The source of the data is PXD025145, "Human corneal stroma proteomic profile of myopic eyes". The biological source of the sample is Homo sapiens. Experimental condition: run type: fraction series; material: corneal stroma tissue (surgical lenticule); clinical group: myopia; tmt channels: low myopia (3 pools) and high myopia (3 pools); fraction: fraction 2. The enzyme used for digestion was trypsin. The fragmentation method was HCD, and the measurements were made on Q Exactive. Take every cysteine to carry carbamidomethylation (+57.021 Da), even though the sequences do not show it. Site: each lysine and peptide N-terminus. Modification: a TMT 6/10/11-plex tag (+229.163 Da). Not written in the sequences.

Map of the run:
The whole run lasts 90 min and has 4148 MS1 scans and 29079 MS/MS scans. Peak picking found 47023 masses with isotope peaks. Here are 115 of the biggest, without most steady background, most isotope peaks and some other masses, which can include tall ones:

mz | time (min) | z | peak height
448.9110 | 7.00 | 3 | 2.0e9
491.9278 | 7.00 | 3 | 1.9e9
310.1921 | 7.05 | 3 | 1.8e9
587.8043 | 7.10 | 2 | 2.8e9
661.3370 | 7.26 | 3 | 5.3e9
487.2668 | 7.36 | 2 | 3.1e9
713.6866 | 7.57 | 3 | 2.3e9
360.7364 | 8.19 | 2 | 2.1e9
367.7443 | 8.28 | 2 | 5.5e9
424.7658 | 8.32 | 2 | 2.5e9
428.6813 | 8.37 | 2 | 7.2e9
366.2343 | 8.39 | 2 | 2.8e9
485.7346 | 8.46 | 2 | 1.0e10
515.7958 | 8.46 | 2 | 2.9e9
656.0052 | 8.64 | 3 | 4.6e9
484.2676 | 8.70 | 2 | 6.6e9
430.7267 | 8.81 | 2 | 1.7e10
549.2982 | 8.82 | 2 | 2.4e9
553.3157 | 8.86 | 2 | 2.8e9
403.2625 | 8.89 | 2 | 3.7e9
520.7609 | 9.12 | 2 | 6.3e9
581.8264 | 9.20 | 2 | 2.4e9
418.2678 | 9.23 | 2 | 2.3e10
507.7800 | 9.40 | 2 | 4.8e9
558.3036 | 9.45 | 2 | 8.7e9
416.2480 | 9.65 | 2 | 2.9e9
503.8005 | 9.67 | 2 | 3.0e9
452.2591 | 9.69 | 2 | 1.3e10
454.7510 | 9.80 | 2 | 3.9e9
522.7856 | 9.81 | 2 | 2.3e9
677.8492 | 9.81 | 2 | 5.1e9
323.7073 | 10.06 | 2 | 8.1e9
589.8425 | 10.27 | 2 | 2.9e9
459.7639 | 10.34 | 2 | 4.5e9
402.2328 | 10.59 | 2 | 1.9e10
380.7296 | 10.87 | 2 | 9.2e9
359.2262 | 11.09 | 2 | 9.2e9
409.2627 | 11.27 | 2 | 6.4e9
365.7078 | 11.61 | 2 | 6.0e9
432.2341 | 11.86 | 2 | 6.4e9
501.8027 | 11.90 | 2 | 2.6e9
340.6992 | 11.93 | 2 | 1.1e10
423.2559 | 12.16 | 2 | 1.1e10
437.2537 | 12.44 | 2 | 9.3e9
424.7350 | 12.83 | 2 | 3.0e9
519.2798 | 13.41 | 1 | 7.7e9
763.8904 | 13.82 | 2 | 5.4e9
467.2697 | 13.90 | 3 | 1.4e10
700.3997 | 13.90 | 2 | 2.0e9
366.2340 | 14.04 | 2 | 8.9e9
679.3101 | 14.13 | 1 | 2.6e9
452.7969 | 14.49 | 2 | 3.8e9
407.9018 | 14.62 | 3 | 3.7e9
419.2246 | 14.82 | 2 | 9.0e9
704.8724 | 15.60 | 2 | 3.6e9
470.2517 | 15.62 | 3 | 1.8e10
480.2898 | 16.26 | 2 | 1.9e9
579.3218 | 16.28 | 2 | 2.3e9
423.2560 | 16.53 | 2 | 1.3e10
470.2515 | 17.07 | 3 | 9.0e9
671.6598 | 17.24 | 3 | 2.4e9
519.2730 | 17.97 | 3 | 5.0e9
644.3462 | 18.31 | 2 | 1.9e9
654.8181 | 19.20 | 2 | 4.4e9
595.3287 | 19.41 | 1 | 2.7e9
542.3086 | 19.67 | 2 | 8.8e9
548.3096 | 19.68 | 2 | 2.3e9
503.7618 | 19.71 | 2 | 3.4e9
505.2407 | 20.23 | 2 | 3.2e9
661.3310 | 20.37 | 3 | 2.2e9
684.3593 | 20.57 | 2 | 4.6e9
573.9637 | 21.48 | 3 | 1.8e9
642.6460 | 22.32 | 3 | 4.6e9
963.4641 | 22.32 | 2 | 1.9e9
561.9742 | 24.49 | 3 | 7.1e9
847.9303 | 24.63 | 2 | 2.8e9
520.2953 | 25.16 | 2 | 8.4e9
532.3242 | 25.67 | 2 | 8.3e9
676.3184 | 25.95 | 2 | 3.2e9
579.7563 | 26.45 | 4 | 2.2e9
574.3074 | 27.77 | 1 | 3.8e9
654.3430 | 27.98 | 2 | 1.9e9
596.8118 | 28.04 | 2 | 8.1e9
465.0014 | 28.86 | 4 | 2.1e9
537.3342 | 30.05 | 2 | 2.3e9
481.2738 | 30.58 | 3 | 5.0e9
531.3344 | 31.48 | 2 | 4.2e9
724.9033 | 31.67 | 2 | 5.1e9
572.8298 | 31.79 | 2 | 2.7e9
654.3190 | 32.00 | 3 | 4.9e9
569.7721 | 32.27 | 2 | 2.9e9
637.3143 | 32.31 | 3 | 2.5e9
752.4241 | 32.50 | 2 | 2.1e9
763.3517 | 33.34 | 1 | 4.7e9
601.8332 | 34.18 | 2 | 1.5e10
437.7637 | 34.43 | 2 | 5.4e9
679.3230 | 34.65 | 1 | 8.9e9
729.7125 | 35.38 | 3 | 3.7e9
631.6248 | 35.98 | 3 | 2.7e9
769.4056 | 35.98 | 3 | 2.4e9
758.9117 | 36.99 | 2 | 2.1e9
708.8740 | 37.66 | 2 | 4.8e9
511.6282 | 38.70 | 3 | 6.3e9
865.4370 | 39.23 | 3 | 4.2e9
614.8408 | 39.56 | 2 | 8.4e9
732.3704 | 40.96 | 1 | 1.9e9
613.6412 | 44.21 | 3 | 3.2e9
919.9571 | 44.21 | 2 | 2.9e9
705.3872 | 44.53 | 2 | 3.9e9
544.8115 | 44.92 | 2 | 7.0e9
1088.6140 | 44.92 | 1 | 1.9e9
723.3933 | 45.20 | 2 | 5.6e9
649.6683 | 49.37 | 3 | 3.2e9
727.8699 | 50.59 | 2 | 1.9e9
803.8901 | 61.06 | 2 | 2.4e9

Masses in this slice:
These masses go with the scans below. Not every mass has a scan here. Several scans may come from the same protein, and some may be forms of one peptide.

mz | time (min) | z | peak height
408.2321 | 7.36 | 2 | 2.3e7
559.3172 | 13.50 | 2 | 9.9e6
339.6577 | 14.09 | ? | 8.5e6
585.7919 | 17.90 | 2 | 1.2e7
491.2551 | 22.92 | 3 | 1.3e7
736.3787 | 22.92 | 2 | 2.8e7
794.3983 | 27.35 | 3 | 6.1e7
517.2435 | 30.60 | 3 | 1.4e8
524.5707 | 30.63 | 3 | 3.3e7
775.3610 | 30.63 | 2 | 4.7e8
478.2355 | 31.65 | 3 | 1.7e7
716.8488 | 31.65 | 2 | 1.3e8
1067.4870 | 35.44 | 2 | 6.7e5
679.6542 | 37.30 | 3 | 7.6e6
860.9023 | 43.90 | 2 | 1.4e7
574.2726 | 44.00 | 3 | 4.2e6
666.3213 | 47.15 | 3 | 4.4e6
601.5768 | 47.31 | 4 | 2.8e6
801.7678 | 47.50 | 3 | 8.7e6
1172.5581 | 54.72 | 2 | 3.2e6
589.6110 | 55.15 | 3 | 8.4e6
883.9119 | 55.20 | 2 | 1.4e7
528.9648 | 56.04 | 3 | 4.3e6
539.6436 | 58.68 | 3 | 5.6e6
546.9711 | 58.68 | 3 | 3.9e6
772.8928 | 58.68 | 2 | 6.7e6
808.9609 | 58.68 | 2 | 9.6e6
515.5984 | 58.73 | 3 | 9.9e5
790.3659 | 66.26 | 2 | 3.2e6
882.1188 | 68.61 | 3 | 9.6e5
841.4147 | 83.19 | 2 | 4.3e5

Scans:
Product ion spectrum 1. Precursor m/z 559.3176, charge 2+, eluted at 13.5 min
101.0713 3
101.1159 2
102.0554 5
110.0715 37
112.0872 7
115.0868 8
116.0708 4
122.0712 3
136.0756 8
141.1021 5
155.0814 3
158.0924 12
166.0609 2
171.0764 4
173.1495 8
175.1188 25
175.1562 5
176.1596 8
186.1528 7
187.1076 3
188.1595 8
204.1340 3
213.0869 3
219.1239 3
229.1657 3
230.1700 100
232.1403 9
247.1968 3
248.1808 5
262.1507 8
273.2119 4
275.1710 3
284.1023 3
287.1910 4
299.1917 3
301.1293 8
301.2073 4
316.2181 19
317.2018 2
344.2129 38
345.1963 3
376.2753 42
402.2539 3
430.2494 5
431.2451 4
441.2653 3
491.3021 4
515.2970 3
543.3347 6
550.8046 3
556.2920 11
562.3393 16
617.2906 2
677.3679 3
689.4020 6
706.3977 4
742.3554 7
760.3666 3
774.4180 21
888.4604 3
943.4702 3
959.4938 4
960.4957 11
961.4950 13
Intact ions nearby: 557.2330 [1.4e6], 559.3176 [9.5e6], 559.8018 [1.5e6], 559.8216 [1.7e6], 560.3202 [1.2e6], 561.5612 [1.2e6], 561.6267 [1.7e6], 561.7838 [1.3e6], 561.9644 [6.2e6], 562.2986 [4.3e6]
Assignment: GGPDEGK
How sure: long shot
Runners-up: GGPEDGK [long shot]; GGPEGDK [long shot]
The order of two neighbouring residues is in doubt.
Fragment matches (best match): 376.28 y1, 562.34 y3, 677.37 y4, 774.42 y5, 287.19 b1, 344.21 b2, 441.27 b3, 556.29 b4, 742.36 b6, 316.22 a2, 550.80 precursor-NH3²⁺, 102.06 imm E, 230.17 intact tag

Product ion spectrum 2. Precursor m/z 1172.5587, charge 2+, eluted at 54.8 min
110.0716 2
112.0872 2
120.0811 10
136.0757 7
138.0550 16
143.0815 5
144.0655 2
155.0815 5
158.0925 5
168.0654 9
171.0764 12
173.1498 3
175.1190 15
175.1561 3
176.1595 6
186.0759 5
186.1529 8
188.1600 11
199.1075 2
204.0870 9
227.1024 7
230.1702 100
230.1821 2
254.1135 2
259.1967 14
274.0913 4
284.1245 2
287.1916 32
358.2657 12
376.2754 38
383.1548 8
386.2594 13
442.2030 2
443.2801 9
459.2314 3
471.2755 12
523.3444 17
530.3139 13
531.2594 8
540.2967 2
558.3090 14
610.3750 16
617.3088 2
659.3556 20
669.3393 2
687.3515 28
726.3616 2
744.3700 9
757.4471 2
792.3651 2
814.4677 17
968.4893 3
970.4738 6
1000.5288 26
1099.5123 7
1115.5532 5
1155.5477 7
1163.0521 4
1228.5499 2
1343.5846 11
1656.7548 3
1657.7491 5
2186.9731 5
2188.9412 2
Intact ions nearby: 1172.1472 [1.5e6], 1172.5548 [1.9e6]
Assignment: GPSSEGPEEEDGEGFSFK via the M+1 peak
How sure: near certain
Runners-up: -
Fragment matches: 376.28 y1, 523.34 y2, 610.38 y3, 757.45 y4, 814.47 y5, 1000.53 y7, 1115.55 y8, 1656.75 y13, 287.19 b1, 471.28 b3, 558.31 b4, 687.35 b5, 744.37 b6, 970.47 b8, 1099.51 b9, 1228.55 b10, 1343.58 b11, 358.27 y1-H2O, 540.30 b4-H2O, 669.34 b5-H2O, 726.36 b6-H2O, 259.20 a1, 443.28 a3, 530.31 a4, 659.36 a5, 1163.05 precursor-H2O²⁺, 155.08 internal-GP, 199.11 internal-PE-CO, 227.10 internal-PE, 284.12 internal-EGP, 120.08 imm F, 230.17 intact tag, 1657.75 y13 iso1

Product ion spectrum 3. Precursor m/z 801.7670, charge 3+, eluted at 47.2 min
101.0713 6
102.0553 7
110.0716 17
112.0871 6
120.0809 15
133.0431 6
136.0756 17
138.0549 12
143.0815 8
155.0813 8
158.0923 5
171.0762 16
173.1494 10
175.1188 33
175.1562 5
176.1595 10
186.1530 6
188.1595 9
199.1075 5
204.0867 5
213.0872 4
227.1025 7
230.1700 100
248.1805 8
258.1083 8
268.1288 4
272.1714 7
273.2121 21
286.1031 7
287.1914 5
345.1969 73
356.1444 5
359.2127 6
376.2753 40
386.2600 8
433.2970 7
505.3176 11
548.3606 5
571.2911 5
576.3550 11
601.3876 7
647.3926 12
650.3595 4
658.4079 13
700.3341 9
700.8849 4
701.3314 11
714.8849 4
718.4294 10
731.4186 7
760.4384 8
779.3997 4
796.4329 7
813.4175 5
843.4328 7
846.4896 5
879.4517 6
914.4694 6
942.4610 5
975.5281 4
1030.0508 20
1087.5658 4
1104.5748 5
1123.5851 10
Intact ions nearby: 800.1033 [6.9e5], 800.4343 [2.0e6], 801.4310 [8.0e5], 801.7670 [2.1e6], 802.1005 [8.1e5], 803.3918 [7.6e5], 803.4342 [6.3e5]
Assignment: DPEEIEKEEQAAAEK
How sure: near certain
Runners-up: -
Fragment matches: 376.28 y1, 505.32 y2, 576.36 y3, 647.39 y4, 718.43 y5, 846.49 y6, 975.53 y7, 1104.57 y8, 731.42 y9²⁺, 1030.05 y14²⁺, 345.20 b1, 571.29 b3, 700.33 b4, 813.42 b5, 942.46 b6, 650.36 b7²⁺, 714.88 b8²⁺, 779.40 b9²⁺, 843.43 b10²⁺, 914.47 b12²⁺, 356.14 internal-PEE, 101.07 imm Q, 102.06 imm E, 230.17 intact tag

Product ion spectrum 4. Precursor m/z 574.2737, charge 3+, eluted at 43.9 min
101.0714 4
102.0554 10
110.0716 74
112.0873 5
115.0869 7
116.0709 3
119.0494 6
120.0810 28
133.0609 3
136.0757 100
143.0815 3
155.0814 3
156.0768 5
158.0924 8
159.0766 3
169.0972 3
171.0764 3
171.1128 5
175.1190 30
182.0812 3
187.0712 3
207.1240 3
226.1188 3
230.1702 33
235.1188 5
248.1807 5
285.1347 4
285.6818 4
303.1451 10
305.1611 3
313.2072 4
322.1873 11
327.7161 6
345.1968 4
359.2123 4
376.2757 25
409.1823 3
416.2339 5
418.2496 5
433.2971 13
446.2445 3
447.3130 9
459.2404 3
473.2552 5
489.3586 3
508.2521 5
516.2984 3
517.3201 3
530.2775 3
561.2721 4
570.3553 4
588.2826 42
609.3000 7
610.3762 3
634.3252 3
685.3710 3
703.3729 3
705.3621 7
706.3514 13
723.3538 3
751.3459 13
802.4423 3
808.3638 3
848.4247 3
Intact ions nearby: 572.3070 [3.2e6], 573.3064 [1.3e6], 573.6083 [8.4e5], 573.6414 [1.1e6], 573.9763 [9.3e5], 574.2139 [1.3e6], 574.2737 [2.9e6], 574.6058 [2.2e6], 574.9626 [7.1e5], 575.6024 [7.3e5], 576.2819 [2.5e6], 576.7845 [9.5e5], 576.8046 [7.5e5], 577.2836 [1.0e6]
Assignment: ENDYYTPTGEFR
How sure: near certain
Runners-up: -
Fragment matches: 175.12 y1, 322.19 y2, 226.12 y3²⁺, 508.25 y4, 609.30 y5, 706.35 y6, 359.21 b1, 473.26 b2, 588.28 b3, 751.35 b4, 158.09 y1-NH3, 305.16 y2-NH3, 723.35 a4, 159.08 internal-TG, 187.07 internal-GE, 102.06 imm E, 112.09 imm R-NH3, 120.08 imm F, 136.08 imm Y, 230.17 intact tag

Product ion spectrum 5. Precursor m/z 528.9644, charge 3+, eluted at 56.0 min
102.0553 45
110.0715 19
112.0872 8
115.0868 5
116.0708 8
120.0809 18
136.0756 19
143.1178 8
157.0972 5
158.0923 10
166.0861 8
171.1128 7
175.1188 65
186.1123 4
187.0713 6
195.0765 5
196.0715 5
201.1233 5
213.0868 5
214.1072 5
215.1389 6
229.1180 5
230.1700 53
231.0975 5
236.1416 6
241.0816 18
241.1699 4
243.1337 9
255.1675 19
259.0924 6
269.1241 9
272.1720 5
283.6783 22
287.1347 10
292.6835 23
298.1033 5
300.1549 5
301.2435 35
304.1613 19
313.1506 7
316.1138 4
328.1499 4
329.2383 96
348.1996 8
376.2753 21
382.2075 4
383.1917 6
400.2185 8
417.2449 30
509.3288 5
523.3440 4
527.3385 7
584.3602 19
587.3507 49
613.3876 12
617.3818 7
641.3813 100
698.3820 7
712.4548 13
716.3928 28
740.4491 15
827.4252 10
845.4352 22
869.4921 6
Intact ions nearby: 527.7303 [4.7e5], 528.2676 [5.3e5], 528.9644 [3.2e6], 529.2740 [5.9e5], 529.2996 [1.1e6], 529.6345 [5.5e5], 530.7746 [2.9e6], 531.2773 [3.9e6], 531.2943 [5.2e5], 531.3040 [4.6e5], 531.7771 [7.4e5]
Assignment: VPTGGVEEGLLER
How sure: near certain
Runners-up: -
Fragment matches: 175.12 y1, 304.16 y2, 417.24 y3, 587.35 y5, 716.39 y6, 845.44 y7, 329.24 b1, 527.34 b3, 584.36 b4, 641.38 b5, 740.45 b6, 869.49 b7, 158.09 y1-NH3, 287.13 y2-NH3, 400.22 y3-NH3, 698.38 y6-H2O, 827.43 y7-H2O, 509.33 b3-H2O, 301.24 a1, 613.39 a5, 712.45 a6, 143.12 internal-GL-CO, 157.10 internal-GV, 171.11 internal-GL, 187.07 internal-EG, 201.12 internal-VE-CO, 215.14 internal-LE-CO, 229.12 internal-VE, 231.10 internal-EE-CO, 241.08 internal-EE-H2O, 243.13 internal-LE, 259.09 internal-EE, 298.10 internal-EEG-H2O, 300.15 internal-EGL, 313.15 internal-PTGG, 316.11 internal-EEG, 102.06 imm E, 112.09 imm R-NH3, 230.17 intact tag

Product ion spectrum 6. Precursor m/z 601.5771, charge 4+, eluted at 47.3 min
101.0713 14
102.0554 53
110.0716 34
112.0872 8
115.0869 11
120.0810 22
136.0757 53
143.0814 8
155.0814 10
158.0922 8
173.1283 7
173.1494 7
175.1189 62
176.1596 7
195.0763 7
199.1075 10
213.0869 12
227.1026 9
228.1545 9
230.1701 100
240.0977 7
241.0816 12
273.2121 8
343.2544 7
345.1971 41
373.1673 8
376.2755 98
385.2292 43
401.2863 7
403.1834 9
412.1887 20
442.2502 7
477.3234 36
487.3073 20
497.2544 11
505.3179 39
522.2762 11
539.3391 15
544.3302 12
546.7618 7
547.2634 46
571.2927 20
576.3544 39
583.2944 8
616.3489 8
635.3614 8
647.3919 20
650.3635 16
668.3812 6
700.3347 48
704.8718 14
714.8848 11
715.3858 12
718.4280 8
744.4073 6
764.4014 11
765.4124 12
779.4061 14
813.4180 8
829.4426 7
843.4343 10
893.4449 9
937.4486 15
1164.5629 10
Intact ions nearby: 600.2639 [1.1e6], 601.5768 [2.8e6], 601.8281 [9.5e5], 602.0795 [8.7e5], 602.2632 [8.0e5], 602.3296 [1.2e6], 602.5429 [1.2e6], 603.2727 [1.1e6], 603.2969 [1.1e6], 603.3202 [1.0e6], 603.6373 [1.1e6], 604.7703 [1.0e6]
Same neutral mass as scan 3, in a different charge state and at about the same time. Shared peaks include scan 3's b8²⁺, b9²⁺, b10²⁺, y1, y2, y3, y4 and y5.
Assignment: DPEEIEKEEQAAAEK
How sure: near certain
Runners-up: -
Fragment matches: 376.28 y1, 505.32 y2, 576.35 y3, 647.39 y4, 718.43 y5, 345.20 b1, 442.25 b2, 571.29 b3, 700.33 b4, 813.42 b5, 650.36 b7²⁺, 714.88 b8²⁺, 779.41 b9²⁺, 843.43 b10²⁺, 487.31 y2-H2O, 616.35 internal-EKE, 744.41 internal-KEEQ, 101.07 imm Q, 102.06 imm E, 230.17 intact tag, 715.39 b8²⁺ iso1

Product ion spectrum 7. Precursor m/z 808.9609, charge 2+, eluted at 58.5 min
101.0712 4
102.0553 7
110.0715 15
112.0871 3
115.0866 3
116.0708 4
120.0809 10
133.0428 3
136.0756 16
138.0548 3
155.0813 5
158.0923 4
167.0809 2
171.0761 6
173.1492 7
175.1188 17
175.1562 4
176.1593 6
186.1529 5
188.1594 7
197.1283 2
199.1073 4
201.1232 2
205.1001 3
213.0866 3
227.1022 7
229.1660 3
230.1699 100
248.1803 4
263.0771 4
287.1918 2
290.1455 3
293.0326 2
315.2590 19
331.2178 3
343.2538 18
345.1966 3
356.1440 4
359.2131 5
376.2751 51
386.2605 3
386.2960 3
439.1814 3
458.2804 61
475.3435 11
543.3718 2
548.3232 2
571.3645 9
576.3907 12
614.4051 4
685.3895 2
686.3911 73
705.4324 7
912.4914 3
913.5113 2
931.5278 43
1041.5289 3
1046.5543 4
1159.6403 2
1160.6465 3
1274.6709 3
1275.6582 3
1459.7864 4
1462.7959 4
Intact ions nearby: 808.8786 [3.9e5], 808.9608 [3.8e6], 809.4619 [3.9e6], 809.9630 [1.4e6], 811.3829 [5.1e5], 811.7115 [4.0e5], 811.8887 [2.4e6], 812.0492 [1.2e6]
Assignment: IDIDPEETVK
How sure: near certain
Runners-up: -
Fragment matches: 376.28 y1, 475.34 y2, 576.39 y3, 705.43 y4, 931.53 y6, 1046.55 y7, 1159.64 y8, 1274.67 y9, 343.25 b1, 458.28 b2, 571.36 b3, 686.39 b4, 912.49 b6, 1041.53 b7, 913.51 y6-H2O, 315.26 a1, 543.37 a3, 199.11 internal-PE-CO, 201.12 internal-TV, 213.09 internal-DP, 227.10 internal-PE, 356.14 internal-PEE, 102.06 imm E, 230.17 intact tag, 1160.65 y8 iso1

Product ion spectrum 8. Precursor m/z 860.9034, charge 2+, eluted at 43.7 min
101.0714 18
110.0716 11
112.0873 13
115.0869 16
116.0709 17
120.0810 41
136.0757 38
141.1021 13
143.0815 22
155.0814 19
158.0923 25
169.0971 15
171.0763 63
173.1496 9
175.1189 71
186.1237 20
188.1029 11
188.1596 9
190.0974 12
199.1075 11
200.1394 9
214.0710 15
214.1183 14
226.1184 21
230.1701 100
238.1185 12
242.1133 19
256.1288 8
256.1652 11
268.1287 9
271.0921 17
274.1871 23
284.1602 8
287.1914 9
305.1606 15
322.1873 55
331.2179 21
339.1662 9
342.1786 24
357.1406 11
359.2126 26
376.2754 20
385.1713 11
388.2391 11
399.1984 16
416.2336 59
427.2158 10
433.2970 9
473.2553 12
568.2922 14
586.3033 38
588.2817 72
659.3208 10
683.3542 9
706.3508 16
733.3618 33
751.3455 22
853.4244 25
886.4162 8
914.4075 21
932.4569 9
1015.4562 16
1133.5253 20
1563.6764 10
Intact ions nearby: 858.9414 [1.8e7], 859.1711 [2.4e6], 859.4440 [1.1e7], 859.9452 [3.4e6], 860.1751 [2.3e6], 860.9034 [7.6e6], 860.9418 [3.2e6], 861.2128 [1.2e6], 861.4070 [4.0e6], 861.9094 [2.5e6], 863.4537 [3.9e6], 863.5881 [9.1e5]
The same neutral mass as scan 4, in a different charge state and at about the same time. Shared peaks include scan 4's b1, b2, b3, b4, y1, y2 and y6.
Assignment: ENDYYTPTGEFR
How sure: near certain
Runners-up: -
Fragment matches: 175.12 y1, 322.19 y2, 706.35 y6, 1133.53 y9, 359.21 b1, 473.26 b2, 588.28 b3, 751.35 b4, 914.41 b5, 1015.46 b6, 158.09 y1-NH3, 305.16 y2-NH3, 331.22 a1, 886.42 a5, 238.12 internal-PTG-H2O, 256.13 internal-PTG, 385.17 internal-PTGE, 112.09 imm R-NH3, 120.08 imm F, 136.08 imm Y, 230.17 intact tag

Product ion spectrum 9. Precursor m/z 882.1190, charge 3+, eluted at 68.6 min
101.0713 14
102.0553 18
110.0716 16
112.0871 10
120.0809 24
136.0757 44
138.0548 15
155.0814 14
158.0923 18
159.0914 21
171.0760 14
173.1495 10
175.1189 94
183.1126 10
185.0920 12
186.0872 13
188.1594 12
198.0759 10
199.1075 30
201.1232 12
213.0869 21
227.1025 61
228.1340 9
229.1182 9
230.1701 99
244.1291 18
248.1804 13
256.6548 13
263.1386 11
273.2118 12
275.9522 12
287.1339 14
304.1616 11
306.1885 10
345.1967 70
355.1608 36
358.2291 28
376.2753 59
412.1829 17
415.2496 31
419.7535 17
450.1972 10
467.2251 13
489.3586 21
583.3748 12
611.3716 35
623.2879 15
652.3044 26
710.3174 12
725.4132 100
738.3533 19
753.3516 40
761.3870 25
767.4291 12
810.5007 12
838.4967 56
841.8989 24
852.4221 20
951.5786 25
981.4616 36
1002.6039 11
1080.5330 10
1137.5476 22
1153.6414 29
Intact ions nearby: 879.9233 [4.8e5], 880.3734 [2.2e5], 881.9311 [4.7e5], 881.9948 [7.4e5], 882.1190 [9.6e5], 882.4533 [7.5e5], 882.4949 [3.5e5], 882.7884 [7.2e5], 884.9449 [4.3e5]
Assignment: QGPVNLLSDPEQGVEVTGQYER
How sure: near certain
Runners-up: -
Fragment matches: 175.12 y1, 304.16 y2, 467.23 y3, 652.30 y5, 753.35 y6, 852.42 y7, 981.46 y8, 1080.53 y9, 1137.55 y10, 358.23 b1, 415.25 b2, 611.37 b4, 725.41 b5, 838.50 b6, 951.58 b7, 1153.64 b9, 158.09 y1-NH3, 287.13 y2-NH3, 450.20 y3-NH3, 583.37 a4, 810.50 a6, 155.08 internal-GP, 183.11 internal-LS-H2O, 185.09 internal-DP-CO, 186.09 internal-QG, 199.11 internal-PE-CO, 201.12 internal-LS, 213.09 internal-DP, 227.10 internal-PE, 228.13 internal-NL, 229.12 internal-VE, 355.16 internal-PEQ, 412.18 internal-PEQG, 101.07 imm Q, 102.06 imm E, 112.09 imm R-NH3, 136.08 imm Y, 230.17 intact tag

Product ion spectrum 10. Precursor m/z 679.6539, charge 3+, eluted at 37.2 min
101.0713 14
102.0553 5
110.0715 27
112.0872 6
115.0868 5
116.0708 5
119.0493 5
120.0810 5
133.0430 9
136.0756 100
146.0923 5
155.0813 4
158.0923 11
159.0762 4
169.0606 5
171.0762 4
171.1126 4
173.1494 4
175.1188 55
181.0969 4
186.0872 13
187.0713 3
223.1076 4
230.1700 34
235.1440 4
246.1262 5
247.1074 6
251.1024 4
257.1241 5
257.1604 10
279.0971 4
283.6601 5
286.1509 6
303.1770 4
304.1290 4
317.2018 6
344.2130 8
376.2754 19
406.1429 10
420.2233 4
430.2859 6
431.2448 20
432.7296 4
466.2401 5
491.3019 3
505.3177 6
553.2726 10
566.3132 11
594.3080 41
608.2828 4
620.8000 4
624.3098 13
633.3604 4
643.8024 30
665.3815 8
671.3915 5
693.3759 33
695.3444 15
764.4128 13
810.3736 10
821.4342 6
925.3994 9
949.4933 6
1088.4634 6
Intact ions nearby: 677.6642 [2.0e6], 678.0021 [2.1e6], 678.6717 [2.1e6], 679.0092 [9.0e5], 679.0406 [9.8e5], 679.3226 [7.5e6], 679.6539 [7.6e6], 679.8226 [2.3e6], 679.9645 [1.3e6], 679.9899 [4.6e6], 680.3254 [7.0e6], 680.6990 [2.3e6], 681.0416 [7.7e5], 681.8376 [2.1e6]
Assignment: NSYVAGQYDDAASYQR
How sure: near certain
Runners-up: -
Fragment matches: 175.12 y1, 303.18 y2, 466.24 y3, 553.27 y4, 624.31 y5, 695.34 y6, 810.37 y7, 925.40 y8, 1088.46 y9, 344.21 b1, 431.24 b2, 594.31 b3, 693.38 b4, 764.41 b5, 821.43 b6, 949.49 b7, 158.09 y1-NH3, 286.15 y2-NH3, 566.31 a3, 665.38 a4, 159.08 internal-AS, 171.11 internal-VA, 186.09 internal-GQ, 187.07 internal-DA, 223.11 internal-SY-CO, 251.10 internal-SY, 257.12 internal-AGQ, 279.10 internal-YD, 101.07 imm Q, 112.09 imm R-NH3, 136.08 imm Y, 230.17 intact tag

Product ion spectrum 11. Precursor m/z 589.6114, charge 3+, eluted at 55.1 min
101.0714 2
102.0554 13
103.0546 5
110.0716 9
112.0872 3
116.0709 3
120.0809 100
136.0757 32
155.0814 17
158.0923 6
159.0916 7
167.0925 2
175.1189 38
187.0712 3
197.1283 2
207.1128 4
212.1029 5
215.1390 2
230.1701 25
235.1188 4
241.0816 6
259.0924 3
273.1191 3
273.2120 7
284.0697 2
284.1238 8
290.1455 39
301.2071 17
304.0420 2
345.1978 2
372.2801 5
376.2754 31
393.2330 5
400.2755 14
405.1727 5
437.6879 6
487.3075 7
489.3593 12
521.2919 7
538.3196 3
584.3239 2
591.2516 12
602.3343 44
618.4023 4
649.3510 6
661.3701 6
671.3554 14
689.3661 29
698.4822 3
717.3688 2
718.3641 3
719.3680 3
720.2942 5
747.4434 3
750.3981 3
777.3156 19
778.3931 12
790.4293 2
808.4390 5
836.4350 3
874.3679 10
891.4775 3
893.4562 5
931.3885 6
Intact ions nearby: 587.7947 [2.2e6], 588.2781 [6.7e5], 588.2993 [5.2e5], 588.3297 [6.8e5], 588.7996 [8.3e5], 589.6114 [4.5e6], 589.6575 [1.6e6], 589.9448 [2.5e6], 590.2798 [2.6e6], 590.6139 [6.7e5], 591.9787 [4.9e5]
Assignment: AVSDSFGPGEWDDR
How sure: near certain
Runners-up: -
Fragment matches: 175.12 y1, 290.15 y2, 405.17 y3, 591.25 y4, 720.29 y5, 777.32 y6, 874.37 y7, 437.69 y7²⁺, 931.39 y8, 301.21 b1, 400.28 b2, 487.31 b3, 602.33 b4, 689.37 b5, 836.44 b6, 893.46 b7, 158.09 y1-NH3, 273.12 y2-NH3, 584.32 b4-H2O, 671.36 b5-H2O, 273.21 a1, 372.28 a2, 661.37 a5, 808.44 a6, 155.08 internal-GP, 187.07 internal-GE, 212.10 internal-GPG, 284.12 internal-PGE, 102.06 imm E, 112.09 imm R-NH3, 120.08 imm F, 159.09 imm W, 230.17 intact tag

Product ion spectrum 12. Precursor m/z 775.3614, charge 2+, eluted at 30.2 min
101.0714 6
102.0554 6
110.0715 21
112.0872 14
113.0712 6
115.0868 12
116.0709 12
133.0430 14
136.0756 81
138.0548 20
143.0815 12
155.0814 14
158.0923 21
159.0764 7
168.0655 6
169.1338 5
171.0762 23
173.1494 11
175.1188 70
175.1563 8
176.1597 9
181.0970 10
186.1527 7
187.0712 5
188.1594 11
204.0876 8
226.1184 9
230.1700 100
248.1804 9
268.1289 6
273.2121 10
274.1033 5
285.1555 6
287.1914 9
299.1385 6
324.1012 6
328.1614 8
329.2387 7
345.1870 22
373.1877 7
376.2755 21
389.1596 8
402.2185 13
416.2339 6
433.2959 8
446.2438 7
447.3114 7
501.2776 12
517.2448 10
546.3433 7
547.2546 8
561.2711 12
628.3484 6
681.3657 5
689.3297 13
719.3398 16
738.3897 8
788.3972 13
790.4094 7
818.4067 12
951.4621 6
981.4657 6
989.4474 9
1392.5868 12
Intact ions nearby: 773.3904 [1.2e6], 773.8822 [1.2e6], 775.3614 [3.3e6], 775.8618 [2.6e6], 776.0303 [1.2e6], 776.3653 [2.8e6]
Assignment: SDDTAVYYCAR
How sure: near certain
Runners-up: -
Fragment matches: 175.12 y1, 547.25 b3, 719.34 b5, 818.41 b6, 981.47 b7, 158.09 y1-NH3, 389.16 y3-NH3, 790.41 a6, 112.09 imm R-NH3, 133.04 imm C(cam), 136.08 imm Y, 230.17 intact tag

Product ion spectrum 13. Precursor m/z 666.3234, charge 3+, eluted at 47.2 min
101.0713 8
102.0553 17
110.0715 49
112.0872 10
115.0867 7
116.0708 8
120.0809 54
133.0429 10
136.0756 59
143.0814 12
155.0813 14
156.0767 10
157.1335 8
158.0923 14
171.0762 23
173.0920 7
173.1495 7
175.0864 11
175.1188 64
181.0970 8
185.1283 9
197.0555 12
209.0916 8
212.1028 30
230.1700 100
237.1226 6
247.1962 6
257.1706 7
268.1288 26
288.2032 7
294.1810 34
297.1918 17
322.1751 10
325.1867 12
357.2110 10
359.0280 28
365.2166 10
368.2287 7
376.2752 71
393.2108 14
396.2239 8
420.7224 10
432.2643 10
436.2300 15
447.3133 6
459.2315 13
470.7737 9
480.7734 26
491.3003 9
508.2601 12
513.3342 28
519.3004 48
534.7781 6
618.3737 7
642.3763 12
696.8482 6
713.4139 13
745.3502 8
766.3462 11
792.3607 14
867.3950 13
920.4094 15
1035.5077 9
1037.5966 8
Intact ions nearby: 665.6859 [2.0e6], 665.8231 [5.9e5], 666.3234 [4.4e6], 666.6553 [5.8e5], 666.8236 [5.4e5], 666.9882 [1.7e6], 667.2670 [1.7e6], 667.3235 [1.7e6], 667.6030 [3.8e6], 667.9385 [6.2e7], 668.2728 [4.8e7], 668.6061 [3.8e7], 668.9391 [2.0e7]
Assignment: none found

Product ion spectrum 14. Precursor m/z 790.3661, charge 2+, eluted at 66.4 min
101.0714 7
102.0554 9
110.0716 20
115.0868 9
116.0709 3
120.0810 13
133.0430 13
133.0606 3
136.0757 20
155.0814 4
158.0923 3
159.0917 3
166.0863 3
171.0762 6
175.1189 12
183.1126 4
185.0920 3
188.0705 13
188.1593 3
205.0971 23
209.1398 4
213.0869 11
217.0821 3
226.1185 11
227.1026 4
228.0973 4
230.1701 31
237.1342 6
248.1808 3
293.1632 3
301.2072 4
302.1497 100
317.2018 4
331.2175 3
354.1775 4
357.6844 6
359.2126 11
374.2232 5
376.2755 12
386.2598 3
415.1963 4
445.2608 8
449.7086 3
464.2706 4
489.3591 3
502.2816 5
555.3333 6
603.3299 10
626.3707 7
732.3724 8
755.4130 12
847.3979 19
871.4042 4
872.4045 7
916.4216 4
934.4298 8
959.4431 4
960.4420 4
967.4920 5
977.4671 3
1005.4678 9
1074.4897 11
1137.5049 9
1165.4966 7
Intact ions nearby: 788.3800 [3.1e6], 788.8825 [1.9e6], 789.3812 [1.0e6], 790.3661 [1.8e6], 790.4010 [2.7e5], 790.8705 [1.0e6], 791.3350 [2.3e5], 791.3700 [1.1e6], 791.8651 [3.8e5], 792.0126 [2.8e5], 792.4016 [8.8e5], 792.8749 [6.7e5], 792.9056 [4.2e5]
Assignment: SGAGTEDSACIPW
How sure: near certain
Runners-up: -
Fragment matches: 205.10 y1, 302.15 y2, 317.20 b1, 374.22 b2, 445.26 b3, 502.28 b4, 603.33 b5, 732.37 b6, 847.40 b7, 934.43 b8, 1005.47 b9, 1165.50 b10, 916.42 b8-H2O, 977.47 a9, 1137.50 a10, 102.06 imm E, 133.04 imm C(cam), 159.09 imm W, 230.17 intact tag

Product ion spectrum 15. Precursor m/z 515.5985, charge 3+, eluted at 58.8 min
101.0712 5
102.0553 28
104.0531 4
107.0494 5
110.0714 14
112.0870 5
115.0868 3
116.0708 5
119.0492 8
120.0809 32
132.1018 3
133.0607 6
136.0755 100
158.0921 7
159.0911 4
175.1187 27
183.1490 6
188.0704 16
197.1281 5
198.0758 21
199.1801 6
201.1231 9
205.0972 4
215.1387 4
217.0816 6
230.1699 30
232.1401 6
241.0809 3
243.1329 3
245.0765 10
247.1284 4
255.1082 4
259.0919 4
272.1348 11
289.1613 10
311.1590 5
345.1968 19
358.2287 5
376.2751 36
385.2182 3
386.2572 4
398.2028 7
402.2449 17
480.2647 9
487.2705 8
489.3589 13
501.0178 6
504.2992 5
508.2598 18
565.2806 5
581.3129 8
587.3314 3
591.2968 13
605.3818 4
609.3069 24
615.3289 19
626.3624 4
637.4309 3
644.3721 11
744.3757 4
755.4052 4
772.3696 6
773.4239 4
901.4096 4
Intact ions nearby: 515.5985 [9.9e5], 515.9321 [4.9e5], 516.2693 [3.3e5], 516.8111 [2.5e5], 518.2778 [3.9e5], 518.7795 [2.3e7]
Assignment: DYTYEELLNR
How sure: near certain
Runners-up: -
Fragment matches: 175.12 y1, 289.16 y2, 402.24 y3, 644.37 y5, 345.20 b1, 508.26 b2, 609.31 b3, 772.37 b4, 901.41 b5, 158.09 y1-NH3, 272.13 y2-NH3, 385.22 y3-NH3, 626.36 y5-H2O, 755.41 y6-H2O, 591.30 b3-H2O, 480.26 a2, 581.31 a3, 744.38 a4, 215.14 internal-EL-CO, 241.08 internal-EE-H2O, 243.13 internal-EL, 259.09 internal-EE, 102.06 imm E, 112.09 imm R-NH3, 136.08 imm Y, 230.17 intact tag

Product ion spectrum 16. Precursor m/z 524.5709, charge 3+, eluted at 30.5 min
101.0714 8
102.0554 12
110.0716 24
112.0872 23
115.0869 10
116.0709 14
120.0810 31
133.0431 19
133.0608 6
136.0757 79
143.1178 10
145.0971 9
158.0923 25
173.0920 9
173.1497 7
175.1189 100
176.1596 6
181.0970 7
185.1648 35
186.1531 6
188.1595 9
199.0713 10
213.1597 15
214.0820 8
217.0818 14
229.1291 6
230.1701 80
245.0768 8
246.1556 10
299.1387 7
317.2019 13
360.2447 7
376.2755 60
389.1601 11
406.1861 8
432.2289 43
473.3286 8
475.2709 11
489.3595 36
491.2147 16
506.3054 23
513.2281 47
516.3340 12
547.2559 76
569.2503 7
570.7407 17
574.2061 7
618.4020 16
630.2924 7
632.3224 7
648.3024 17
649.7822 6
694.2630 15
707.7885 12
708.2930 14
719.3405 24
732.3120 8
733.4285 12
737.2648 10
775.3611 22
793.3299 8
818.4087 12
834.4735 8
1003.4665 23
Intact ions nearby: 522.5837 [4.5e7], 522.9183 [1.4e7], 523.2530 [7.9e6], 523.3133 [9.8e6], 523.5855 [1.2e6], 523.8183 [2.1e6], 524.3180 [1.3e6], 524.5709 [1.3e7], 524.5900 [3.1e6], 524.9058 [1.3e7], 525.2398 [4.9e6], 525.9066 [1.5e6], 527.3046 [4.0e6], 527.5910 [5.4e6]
Assignment: none found

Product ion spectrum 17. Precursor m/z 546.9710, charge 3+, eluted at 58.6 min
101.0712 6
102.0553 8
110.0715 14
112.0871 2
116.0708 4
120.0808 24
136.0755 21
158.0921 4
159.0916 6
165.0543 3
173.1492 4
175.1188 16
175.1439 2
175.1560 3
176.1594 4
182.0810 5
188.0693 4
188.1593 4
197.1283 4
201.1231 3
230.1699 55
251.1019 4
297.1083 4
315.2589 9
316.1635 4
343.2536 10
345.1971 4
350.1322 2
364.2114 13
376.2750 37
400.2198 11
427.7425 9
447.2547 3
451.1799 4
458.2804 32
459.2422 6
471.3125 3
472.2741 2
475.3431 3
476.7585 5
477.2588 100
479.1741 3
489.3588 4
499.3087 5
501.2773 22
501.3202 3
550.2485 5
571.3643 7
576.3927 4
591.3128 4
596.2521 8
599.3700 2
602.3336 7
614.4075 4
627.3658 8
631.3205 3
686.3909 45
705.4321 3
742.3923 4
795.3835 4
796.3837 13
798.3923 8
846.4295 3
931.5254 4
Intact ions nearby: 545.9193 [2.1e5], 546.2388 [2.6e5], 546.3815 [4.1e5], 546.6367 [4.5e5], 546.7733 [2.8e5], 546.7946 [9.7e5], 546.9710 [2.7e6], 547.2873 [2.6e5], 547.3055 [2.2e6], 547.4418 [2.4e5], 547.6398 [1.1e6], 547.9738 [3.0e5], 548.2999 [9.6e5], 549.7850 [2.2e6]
Relative to scan 7, this peptide measures about 21.98 Da heavier. Shared peaks include that scan's b1, b2, b3, b4, y1, y2 and y3.
Assignment: IDIDPEETVK and a sodium ion in place of a proton (+21.982 Da), position not fixed by the fragments
How sure: very likely
Runners-up: -
Fragment matches: 376.28 y1, 475.34 y2, 576.39 y3, 364.21 y4²⁺, 477.26 y6²⁺, 591.31 y8²⁺, 343.25 b1, 458.28 b2, 571.36 b3, 686.39 b4, 315.26 a1, 201.12 internal-TV, 479.17 internal-PEE[Cation:Na]T, 102.06 imm E, 230.17 intact tag

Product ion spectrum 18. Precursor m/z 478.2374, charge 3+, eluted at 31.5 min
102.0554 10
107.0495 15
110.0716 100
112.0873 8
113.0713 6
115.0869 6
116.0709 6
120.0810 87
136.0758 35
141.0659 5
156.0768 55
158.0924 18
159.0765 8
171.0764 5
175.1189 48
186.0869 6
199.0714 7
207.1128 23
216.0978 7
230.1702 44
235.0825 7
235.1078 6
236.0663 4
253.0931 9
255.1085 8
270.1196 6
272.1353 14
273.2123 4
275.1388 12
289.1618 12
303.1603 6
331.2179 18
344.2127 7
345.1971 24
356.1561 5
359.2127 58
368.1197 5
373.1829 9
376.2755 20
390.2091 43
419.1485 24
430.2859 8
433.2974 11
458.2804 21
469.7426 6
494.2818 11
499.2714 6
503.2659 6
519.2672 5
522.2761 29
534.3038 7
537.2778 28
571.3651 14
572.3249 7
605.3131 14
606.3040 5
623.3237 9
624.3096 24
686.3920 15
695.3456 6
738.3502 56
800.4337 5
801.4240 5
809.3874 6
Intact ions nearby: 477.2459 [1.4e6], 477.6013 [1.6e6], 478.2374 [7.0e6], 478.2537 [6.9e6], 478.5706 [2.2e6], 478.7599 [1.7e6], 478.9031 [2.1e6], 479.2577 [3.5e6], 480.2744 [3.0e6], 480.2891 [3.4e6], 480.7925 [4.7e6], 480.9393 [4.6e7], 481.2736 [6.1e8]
Assignment: EYTDASFTNR
How sure: near certain
Runners-up: -
Fragment matches: 175.12 y1, 289.16 y2, 390.21 y3, 537.28 y4, 624.31 y5, 695.35 y6, 359.21 b1, 522.28 b2, 623.32 b3, 738.35 b4, 809.39 b5, 158.09 y1-NH3, 272.14 y2-NH3, 373.18 y3-NH3, 519.27 y4-H2O, 606.30 y5-H2O, 605.31 b3-H2O, 331.22 a1, 494.28 a2, 141.07 internal-AS-H2O, 159.08 internal-AS, 207.11 internal-SF-CO, 216.10 internal-TN, 235.11 internal-SF, 102.06 imm E, 112.09 imm R-NH3, 120.08 imm F, 136.08 imm Y, 230.17 intact tag

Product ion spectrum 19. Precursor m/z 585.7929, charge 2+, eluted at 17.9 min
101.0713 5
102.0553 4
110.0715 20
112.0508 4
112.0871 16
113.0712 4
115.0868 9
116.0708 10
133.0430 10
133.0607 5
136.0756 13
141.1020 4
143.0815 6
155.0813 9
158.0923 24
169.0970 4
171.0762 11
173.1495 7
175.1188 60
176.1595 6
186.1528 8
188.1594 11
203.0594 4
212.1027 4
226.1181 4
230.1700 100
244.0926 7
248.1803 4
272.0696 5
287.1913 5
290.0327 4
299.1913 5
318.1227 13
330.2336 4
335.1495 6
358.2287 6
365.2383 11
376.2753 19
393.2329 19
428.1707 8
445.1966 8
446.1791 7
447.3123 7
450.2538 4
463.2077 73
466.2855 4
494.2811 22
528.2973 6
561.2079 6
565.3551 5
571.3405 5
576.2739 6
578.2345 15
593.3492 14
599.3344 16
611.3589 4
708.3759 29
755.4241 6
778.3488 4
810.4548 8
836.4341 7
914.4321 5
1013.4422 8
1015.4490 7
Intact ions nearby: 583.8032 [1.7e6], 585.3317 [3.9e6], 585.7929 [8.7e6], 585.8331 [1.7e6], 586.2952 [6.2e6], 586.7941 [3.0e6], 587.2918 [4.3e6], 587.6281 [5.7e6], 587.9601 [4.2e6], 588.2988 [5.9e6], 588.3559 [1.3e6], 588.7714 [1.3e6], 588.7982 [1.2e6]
Assignment: YTVN[Deamidated]QCR
How sure: near certain
Runners-up: -
Fragment matches: 175.12 y1, 335.15 y2, 463.21 y3, 578.23 y4, 778.35 y6, 393.23 b1, 494.28 b2, 593.35 b3, 708.38 b4, 836.43 b5, 158.09 y1-NH3, 318.12 y2-NH3, 445.20 y3-H2O, 446.18 y3-NH3, 561.21 y4-NH3, 365.24 a1, 466.29 a2, 565.36 a3, 244.09 internal-N[Deamidated]Q, 101.07 imm Q, 112.09 imm R-NH3, 133.04 imm C(cam), 136.08 imm Y, 230.17 intact tag

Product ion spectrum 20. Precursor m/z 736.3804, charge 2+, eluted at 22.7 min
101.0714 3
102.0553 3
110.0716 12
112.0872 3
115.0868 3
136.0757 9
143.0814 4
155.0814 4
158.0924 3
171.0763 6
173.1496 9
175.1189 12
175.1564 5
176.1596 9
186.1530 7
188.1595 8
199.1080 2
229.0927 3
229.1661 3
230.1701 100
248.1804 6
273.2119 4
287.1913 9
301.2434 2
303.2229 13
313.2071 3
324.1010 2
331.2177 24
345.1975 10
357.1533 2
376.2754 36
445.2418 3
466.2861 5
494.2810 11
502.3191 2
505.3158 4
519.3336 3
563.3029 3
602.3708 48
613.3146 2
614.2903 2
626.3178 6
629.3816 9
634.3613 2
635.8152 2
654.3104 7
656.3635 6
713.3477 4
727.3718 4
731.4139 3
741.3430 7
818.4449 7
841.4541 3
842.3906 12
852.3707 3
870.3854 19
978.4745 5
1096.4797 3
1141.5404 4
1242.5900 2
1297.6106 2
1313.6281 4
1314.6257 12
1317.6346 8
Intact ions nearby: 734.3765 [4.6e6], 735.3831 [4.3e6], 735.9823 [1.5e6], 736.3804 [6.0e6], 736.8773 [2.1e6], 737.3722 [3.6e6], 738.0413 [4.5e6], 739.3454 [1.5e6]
Assignment: TYCSEPEK
How sure: near certain
Runners-up: -
Fragment matches: 376.28 y1, 505.32 y2, 602.37 y3, 731.41 y4, 818.44 y5, 978.47 y6, 1141.54 y7, 331.22 b1, 494.28 b2, 654.31 b3, 741.34 b4, 870.39 b5, 1096.48 b7, 852.37 b5-H2O, 303.22 a1, 466.29 a2, 626.32 a3, 713.35 a4, 842.39 a5, 727.37 precursor-H2O²⁺, 324.10 internal-YC, 102.06 imm E, 136.08 imm Y, 230.17 intact tag

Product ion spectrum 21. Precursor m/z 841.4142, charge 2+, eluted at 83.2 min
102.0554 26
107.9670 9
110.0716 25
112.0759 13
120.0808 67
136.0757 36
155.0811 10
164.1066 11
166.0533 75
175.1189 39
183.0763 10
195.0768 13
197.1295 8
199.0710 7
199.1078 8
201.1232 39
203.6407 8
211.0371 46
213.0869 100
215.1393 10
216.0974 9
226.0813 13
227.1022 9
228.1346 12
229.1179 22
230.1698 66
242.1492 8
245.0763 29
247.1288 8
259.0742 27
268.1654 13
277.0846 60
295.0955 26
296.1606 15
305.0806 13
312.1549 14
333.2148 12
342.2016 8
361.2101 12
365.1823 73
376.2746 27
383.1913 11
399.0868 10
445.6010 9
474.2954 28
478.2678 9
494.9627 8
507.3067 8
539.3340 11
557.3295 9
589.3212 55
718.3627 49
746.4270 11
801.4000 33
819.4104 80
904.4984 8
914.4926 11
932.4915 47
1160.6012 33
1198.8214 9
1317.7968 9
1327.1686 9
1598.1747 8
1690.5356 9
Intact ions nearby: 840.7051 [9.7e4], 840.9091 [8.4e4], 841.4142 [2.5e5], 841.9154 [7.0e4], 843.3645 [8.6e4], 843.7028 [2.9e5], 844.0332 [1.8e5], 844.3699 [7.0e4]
Assignment: MLDQ[Deamidated]TLLDLNEM[Oxidation]
How sure: near certain
Runners-up: -
Fragment matches: 166.05 y1, 295.10 y2, 361.21 b1, 474.30 b2, 589.32 b3, 718.36 b4, 819.41 b5, 932.49 b6, 1160.60 b8, 277.08 y2-H2O, 801.40 b5-H2O, 914.49 b6-H2O, 333.21 a1, 904.50 a6, 342.20 internal-LLD, 102.06 imm E, 230.17 intact tag

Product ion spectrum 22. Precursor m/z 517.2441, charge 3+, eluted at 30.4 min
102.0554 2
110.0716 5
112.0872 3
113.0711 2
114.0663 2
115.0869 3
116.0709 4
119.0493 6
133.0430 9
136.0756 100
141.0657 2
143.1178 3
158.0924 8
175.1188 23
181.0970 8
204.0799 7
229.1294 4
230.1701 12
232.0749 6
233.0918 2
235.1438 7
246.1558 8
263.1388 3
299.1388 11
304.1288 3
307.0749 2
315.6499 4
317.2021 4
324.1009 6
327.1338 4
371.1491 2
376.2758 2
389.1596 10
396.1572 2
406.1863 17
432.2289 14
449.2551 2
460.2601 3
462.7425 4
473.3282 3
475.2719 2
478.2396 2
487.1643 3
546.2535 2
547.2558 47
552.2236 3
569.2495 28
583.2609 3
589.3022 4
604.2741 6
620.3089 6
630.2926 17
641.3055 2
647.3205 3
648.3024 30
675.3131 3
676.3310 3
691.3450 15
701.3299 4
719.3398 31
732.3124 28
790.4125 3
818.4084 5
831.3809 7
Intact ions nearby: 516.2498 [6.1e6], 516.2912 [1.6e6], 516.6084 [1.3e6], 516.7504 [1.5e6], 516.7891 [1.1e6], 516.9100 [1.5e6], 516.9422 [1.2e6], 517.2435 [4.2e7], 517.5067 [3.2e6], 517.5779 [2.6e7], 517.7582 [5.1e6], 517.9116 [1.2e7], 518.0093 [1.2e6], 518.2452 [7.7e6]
The same neutral mass as scan 12, at another charge and at about the same time. The peaks in common include scan 12's b3, b5, b6 and y1.
Assignment: SDDTAVYYCAR
How sure: near certain
Runners-up: -
Fragment matches: 175.12 y1, 246.16 y2, 406.19 y3, 569.25 y4, 732.31 y5, 831.38 y6, 317.20 b1, 432.23 b2, 547.26 b3, 648.30 b4, 719.34 b5, 818.41 b6, 158.09 y1-NH3, 229.13 y2-NH3, 389.16 y3-NH3, 552.22 y4-NH3, 630.29 b4-H2O, 701.33 b5-H2O, 620.31 a4, 691.35 a5, 790.41 a6, 204.08 internal-CA-CO, 232.07 internal-CA, 235.14 internal-VY-CO, 263.14 internal-VY, 299.14 internal-YY-CO, 324.10 internal-YC, 327.13 internal-YY, 487.16 internal-YYC, 112.09 imm R-NH3, 133.04 imm C(cam), 136.08 imm Y, 230.17 intact tag

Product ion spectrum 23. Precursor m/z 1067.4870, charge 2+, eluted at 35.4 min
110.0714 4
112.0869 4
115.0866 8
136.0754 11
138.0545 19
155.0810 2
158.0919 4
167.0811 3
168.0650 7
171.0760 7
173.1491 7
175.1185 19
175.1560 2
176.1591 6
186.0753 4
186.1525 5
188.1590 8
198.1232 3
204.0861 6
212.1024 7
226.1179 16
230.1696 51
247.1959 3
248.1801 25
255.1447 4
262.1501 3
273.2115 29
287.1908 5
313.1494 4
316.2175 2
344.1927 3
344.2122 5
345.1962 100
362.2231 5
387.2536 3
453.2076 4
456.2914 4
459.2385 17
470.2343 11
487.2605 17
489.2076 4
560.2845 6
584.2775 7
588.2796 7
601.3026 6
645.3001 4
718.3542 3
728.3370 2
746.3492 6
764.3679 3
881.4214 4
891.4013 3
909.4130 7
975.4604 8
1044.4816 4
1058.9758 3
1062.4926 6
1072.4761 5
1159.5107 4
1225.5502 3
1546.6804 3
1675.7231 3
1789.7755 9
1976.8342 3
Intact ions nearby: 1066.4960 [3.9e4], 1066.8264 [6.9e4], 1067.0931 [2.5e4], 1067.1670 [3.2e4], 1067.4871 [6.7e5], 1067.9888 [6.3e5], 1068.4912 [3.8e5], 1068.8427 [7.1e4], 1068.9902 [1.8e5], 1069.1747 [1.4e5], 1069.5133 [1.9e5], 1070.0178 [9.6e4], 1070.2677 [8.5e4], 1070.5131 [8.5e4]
Assignment: N[Deamidated]NEGTYYSPNYNPQSR
How sure: very likely
Runners-up: -
Fragment matches: 175.12 y1, 262.15 y2, 487.26 y4, 601.30 y5, 764.37 y6, 975.46 y8, 1062.49 y9, 1225.55 y10, 1546.68 y13, 1675.72 y14, 1789.78 y15, 345.20 b1, 459.24 b2, 588.28 b3, 645.30 b4, 746.35 b5, 909.41 b6, 1072.48 b7, 1159.51 b8, 158.09 y1-NH3, 470.23 y4-NH3, 584.28 y5-NH3, 1044.48 y9-H2O, 728.34 b5-H2O, 891.40 b6-H2O, 560.28 a3, 718.35 a5, 881.42 a6, 1058.98 precursor-NH3²⁺, 198.12 internal-PQ-CO, 212.10 internal-PN, 226.12 internal-PQ, 313.15 internal-PQS, 489.21 internal-PNYN, 112.09 imm R-NH3, 136.08 imm Y, 230.17 intact tag

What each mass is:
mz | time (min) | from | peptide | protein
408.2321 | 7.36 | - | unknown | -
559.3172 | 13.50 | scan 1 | GGPDEGK (only a guess) | -
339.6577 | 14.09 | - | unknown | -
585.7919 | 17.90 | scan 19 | YTVN[Deamidated]QCR | CP
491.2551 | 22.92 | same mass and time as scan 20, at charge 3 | TYCSEPEK | CP
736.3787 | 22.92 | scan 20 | TYCSEPEK | CP
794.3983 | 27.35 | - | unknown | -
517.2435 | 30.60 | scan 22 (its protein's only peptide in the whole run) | SDDTAVYYCAR | IGHV1-2 (or a close relative) (rests on one peptide)
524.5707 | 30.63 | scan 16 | unknown | -
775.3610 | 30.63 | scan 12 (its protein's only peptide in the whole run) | SDDTAVYYCAR | IGHV1-2 (or a close relative) (rests on one peptide)
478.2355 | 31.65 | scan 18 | EYTDASFTNR | CP
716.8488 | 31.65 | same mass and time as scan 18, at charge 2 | EYTDASFTNR | CP
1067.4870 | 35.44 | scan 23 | N[Deamidated]NEGTYYSPNYNPQSR | CP
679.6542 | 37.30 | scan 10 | NSYVAGQYDDAASYQR | G6PD
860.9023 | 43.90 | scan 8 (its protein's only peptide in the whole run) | ENDYYTPTGEFR | STT3A (rests on one peptide)
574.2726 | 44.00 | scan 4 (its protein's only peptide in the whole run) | ENDYYTPTGEFR | STT3A (rests on one peptide)
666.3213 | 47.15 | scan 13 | unknown | -
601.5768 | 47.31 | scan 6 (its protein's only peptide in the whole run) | DPEEIEKEEQAAAEK | RPSA2 (or a close relative) (rests on one peptide)
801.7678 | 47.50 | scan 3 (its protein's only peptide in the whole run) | DPEEIEKEEQAAAEK | RPSA2 (or a close relative) (rests on one peptide)
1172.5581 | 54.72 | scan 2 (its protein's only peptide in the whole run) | GPSSEGPEEEDGEGFSFK via the M+1 peak | MXRA7 (rests on one peptide)
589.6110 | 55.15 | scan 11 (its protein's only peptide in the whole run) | AVSDSFGPGEWDDR | TMBIM1 (rests on one peptide)
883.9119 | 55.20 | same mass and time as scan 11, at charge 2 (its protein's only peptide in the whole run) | AVSDSFGPGEWDDR | TMBIM1 (rests on one peptide)
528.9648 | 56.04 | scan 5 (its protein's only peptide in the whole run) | VPTGGVEEGLLER | Immunoglobulin delta heavy chain (P0DOX3) (or a close relative) (rests on one peptide)
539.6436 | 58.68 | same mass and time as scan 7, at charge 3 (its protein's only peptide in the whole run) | IDIDPEETVK | RAD23B (rests on one peptide)
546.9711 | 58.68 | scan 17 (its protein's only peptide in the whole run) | IDIDPEETVK with a sodium ion in place of a proton (+21.982 Da); the site is not settled | RAD23B (rests on one peptide)
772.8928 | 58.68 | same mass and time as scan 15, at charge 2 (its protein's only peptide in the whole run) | DYTYEELLNR | EIF2S2 (rests on one peptide)
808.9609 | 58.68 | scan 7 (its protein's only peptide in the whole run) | IDIDPEETVK | RAD23B (rests on one peptide)
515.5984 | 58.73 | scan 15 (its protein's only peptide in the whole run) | DYTYEELLNR | EIF2S2 (rests on one peptide)
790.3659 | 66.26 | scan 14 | SGAGTEDSACIPW | CP
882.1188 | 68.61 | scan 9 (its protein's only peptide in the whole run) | QGPVNLLSDPEQGVEVTGQYER | ITIH4 (rests on one peptide)
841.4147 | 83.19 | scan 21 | MLDQ[Deamidated]TLLDLNEM[Oxidation] | TPM3

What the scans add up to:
- Scans 14, 18, 19, 20 and 23: 5 peptides of Ceruloplasmin (CP, P00450). These scans cover residues 238-245, 427-436, 485-500, 713-719 and 865-877 of its 1065 residues.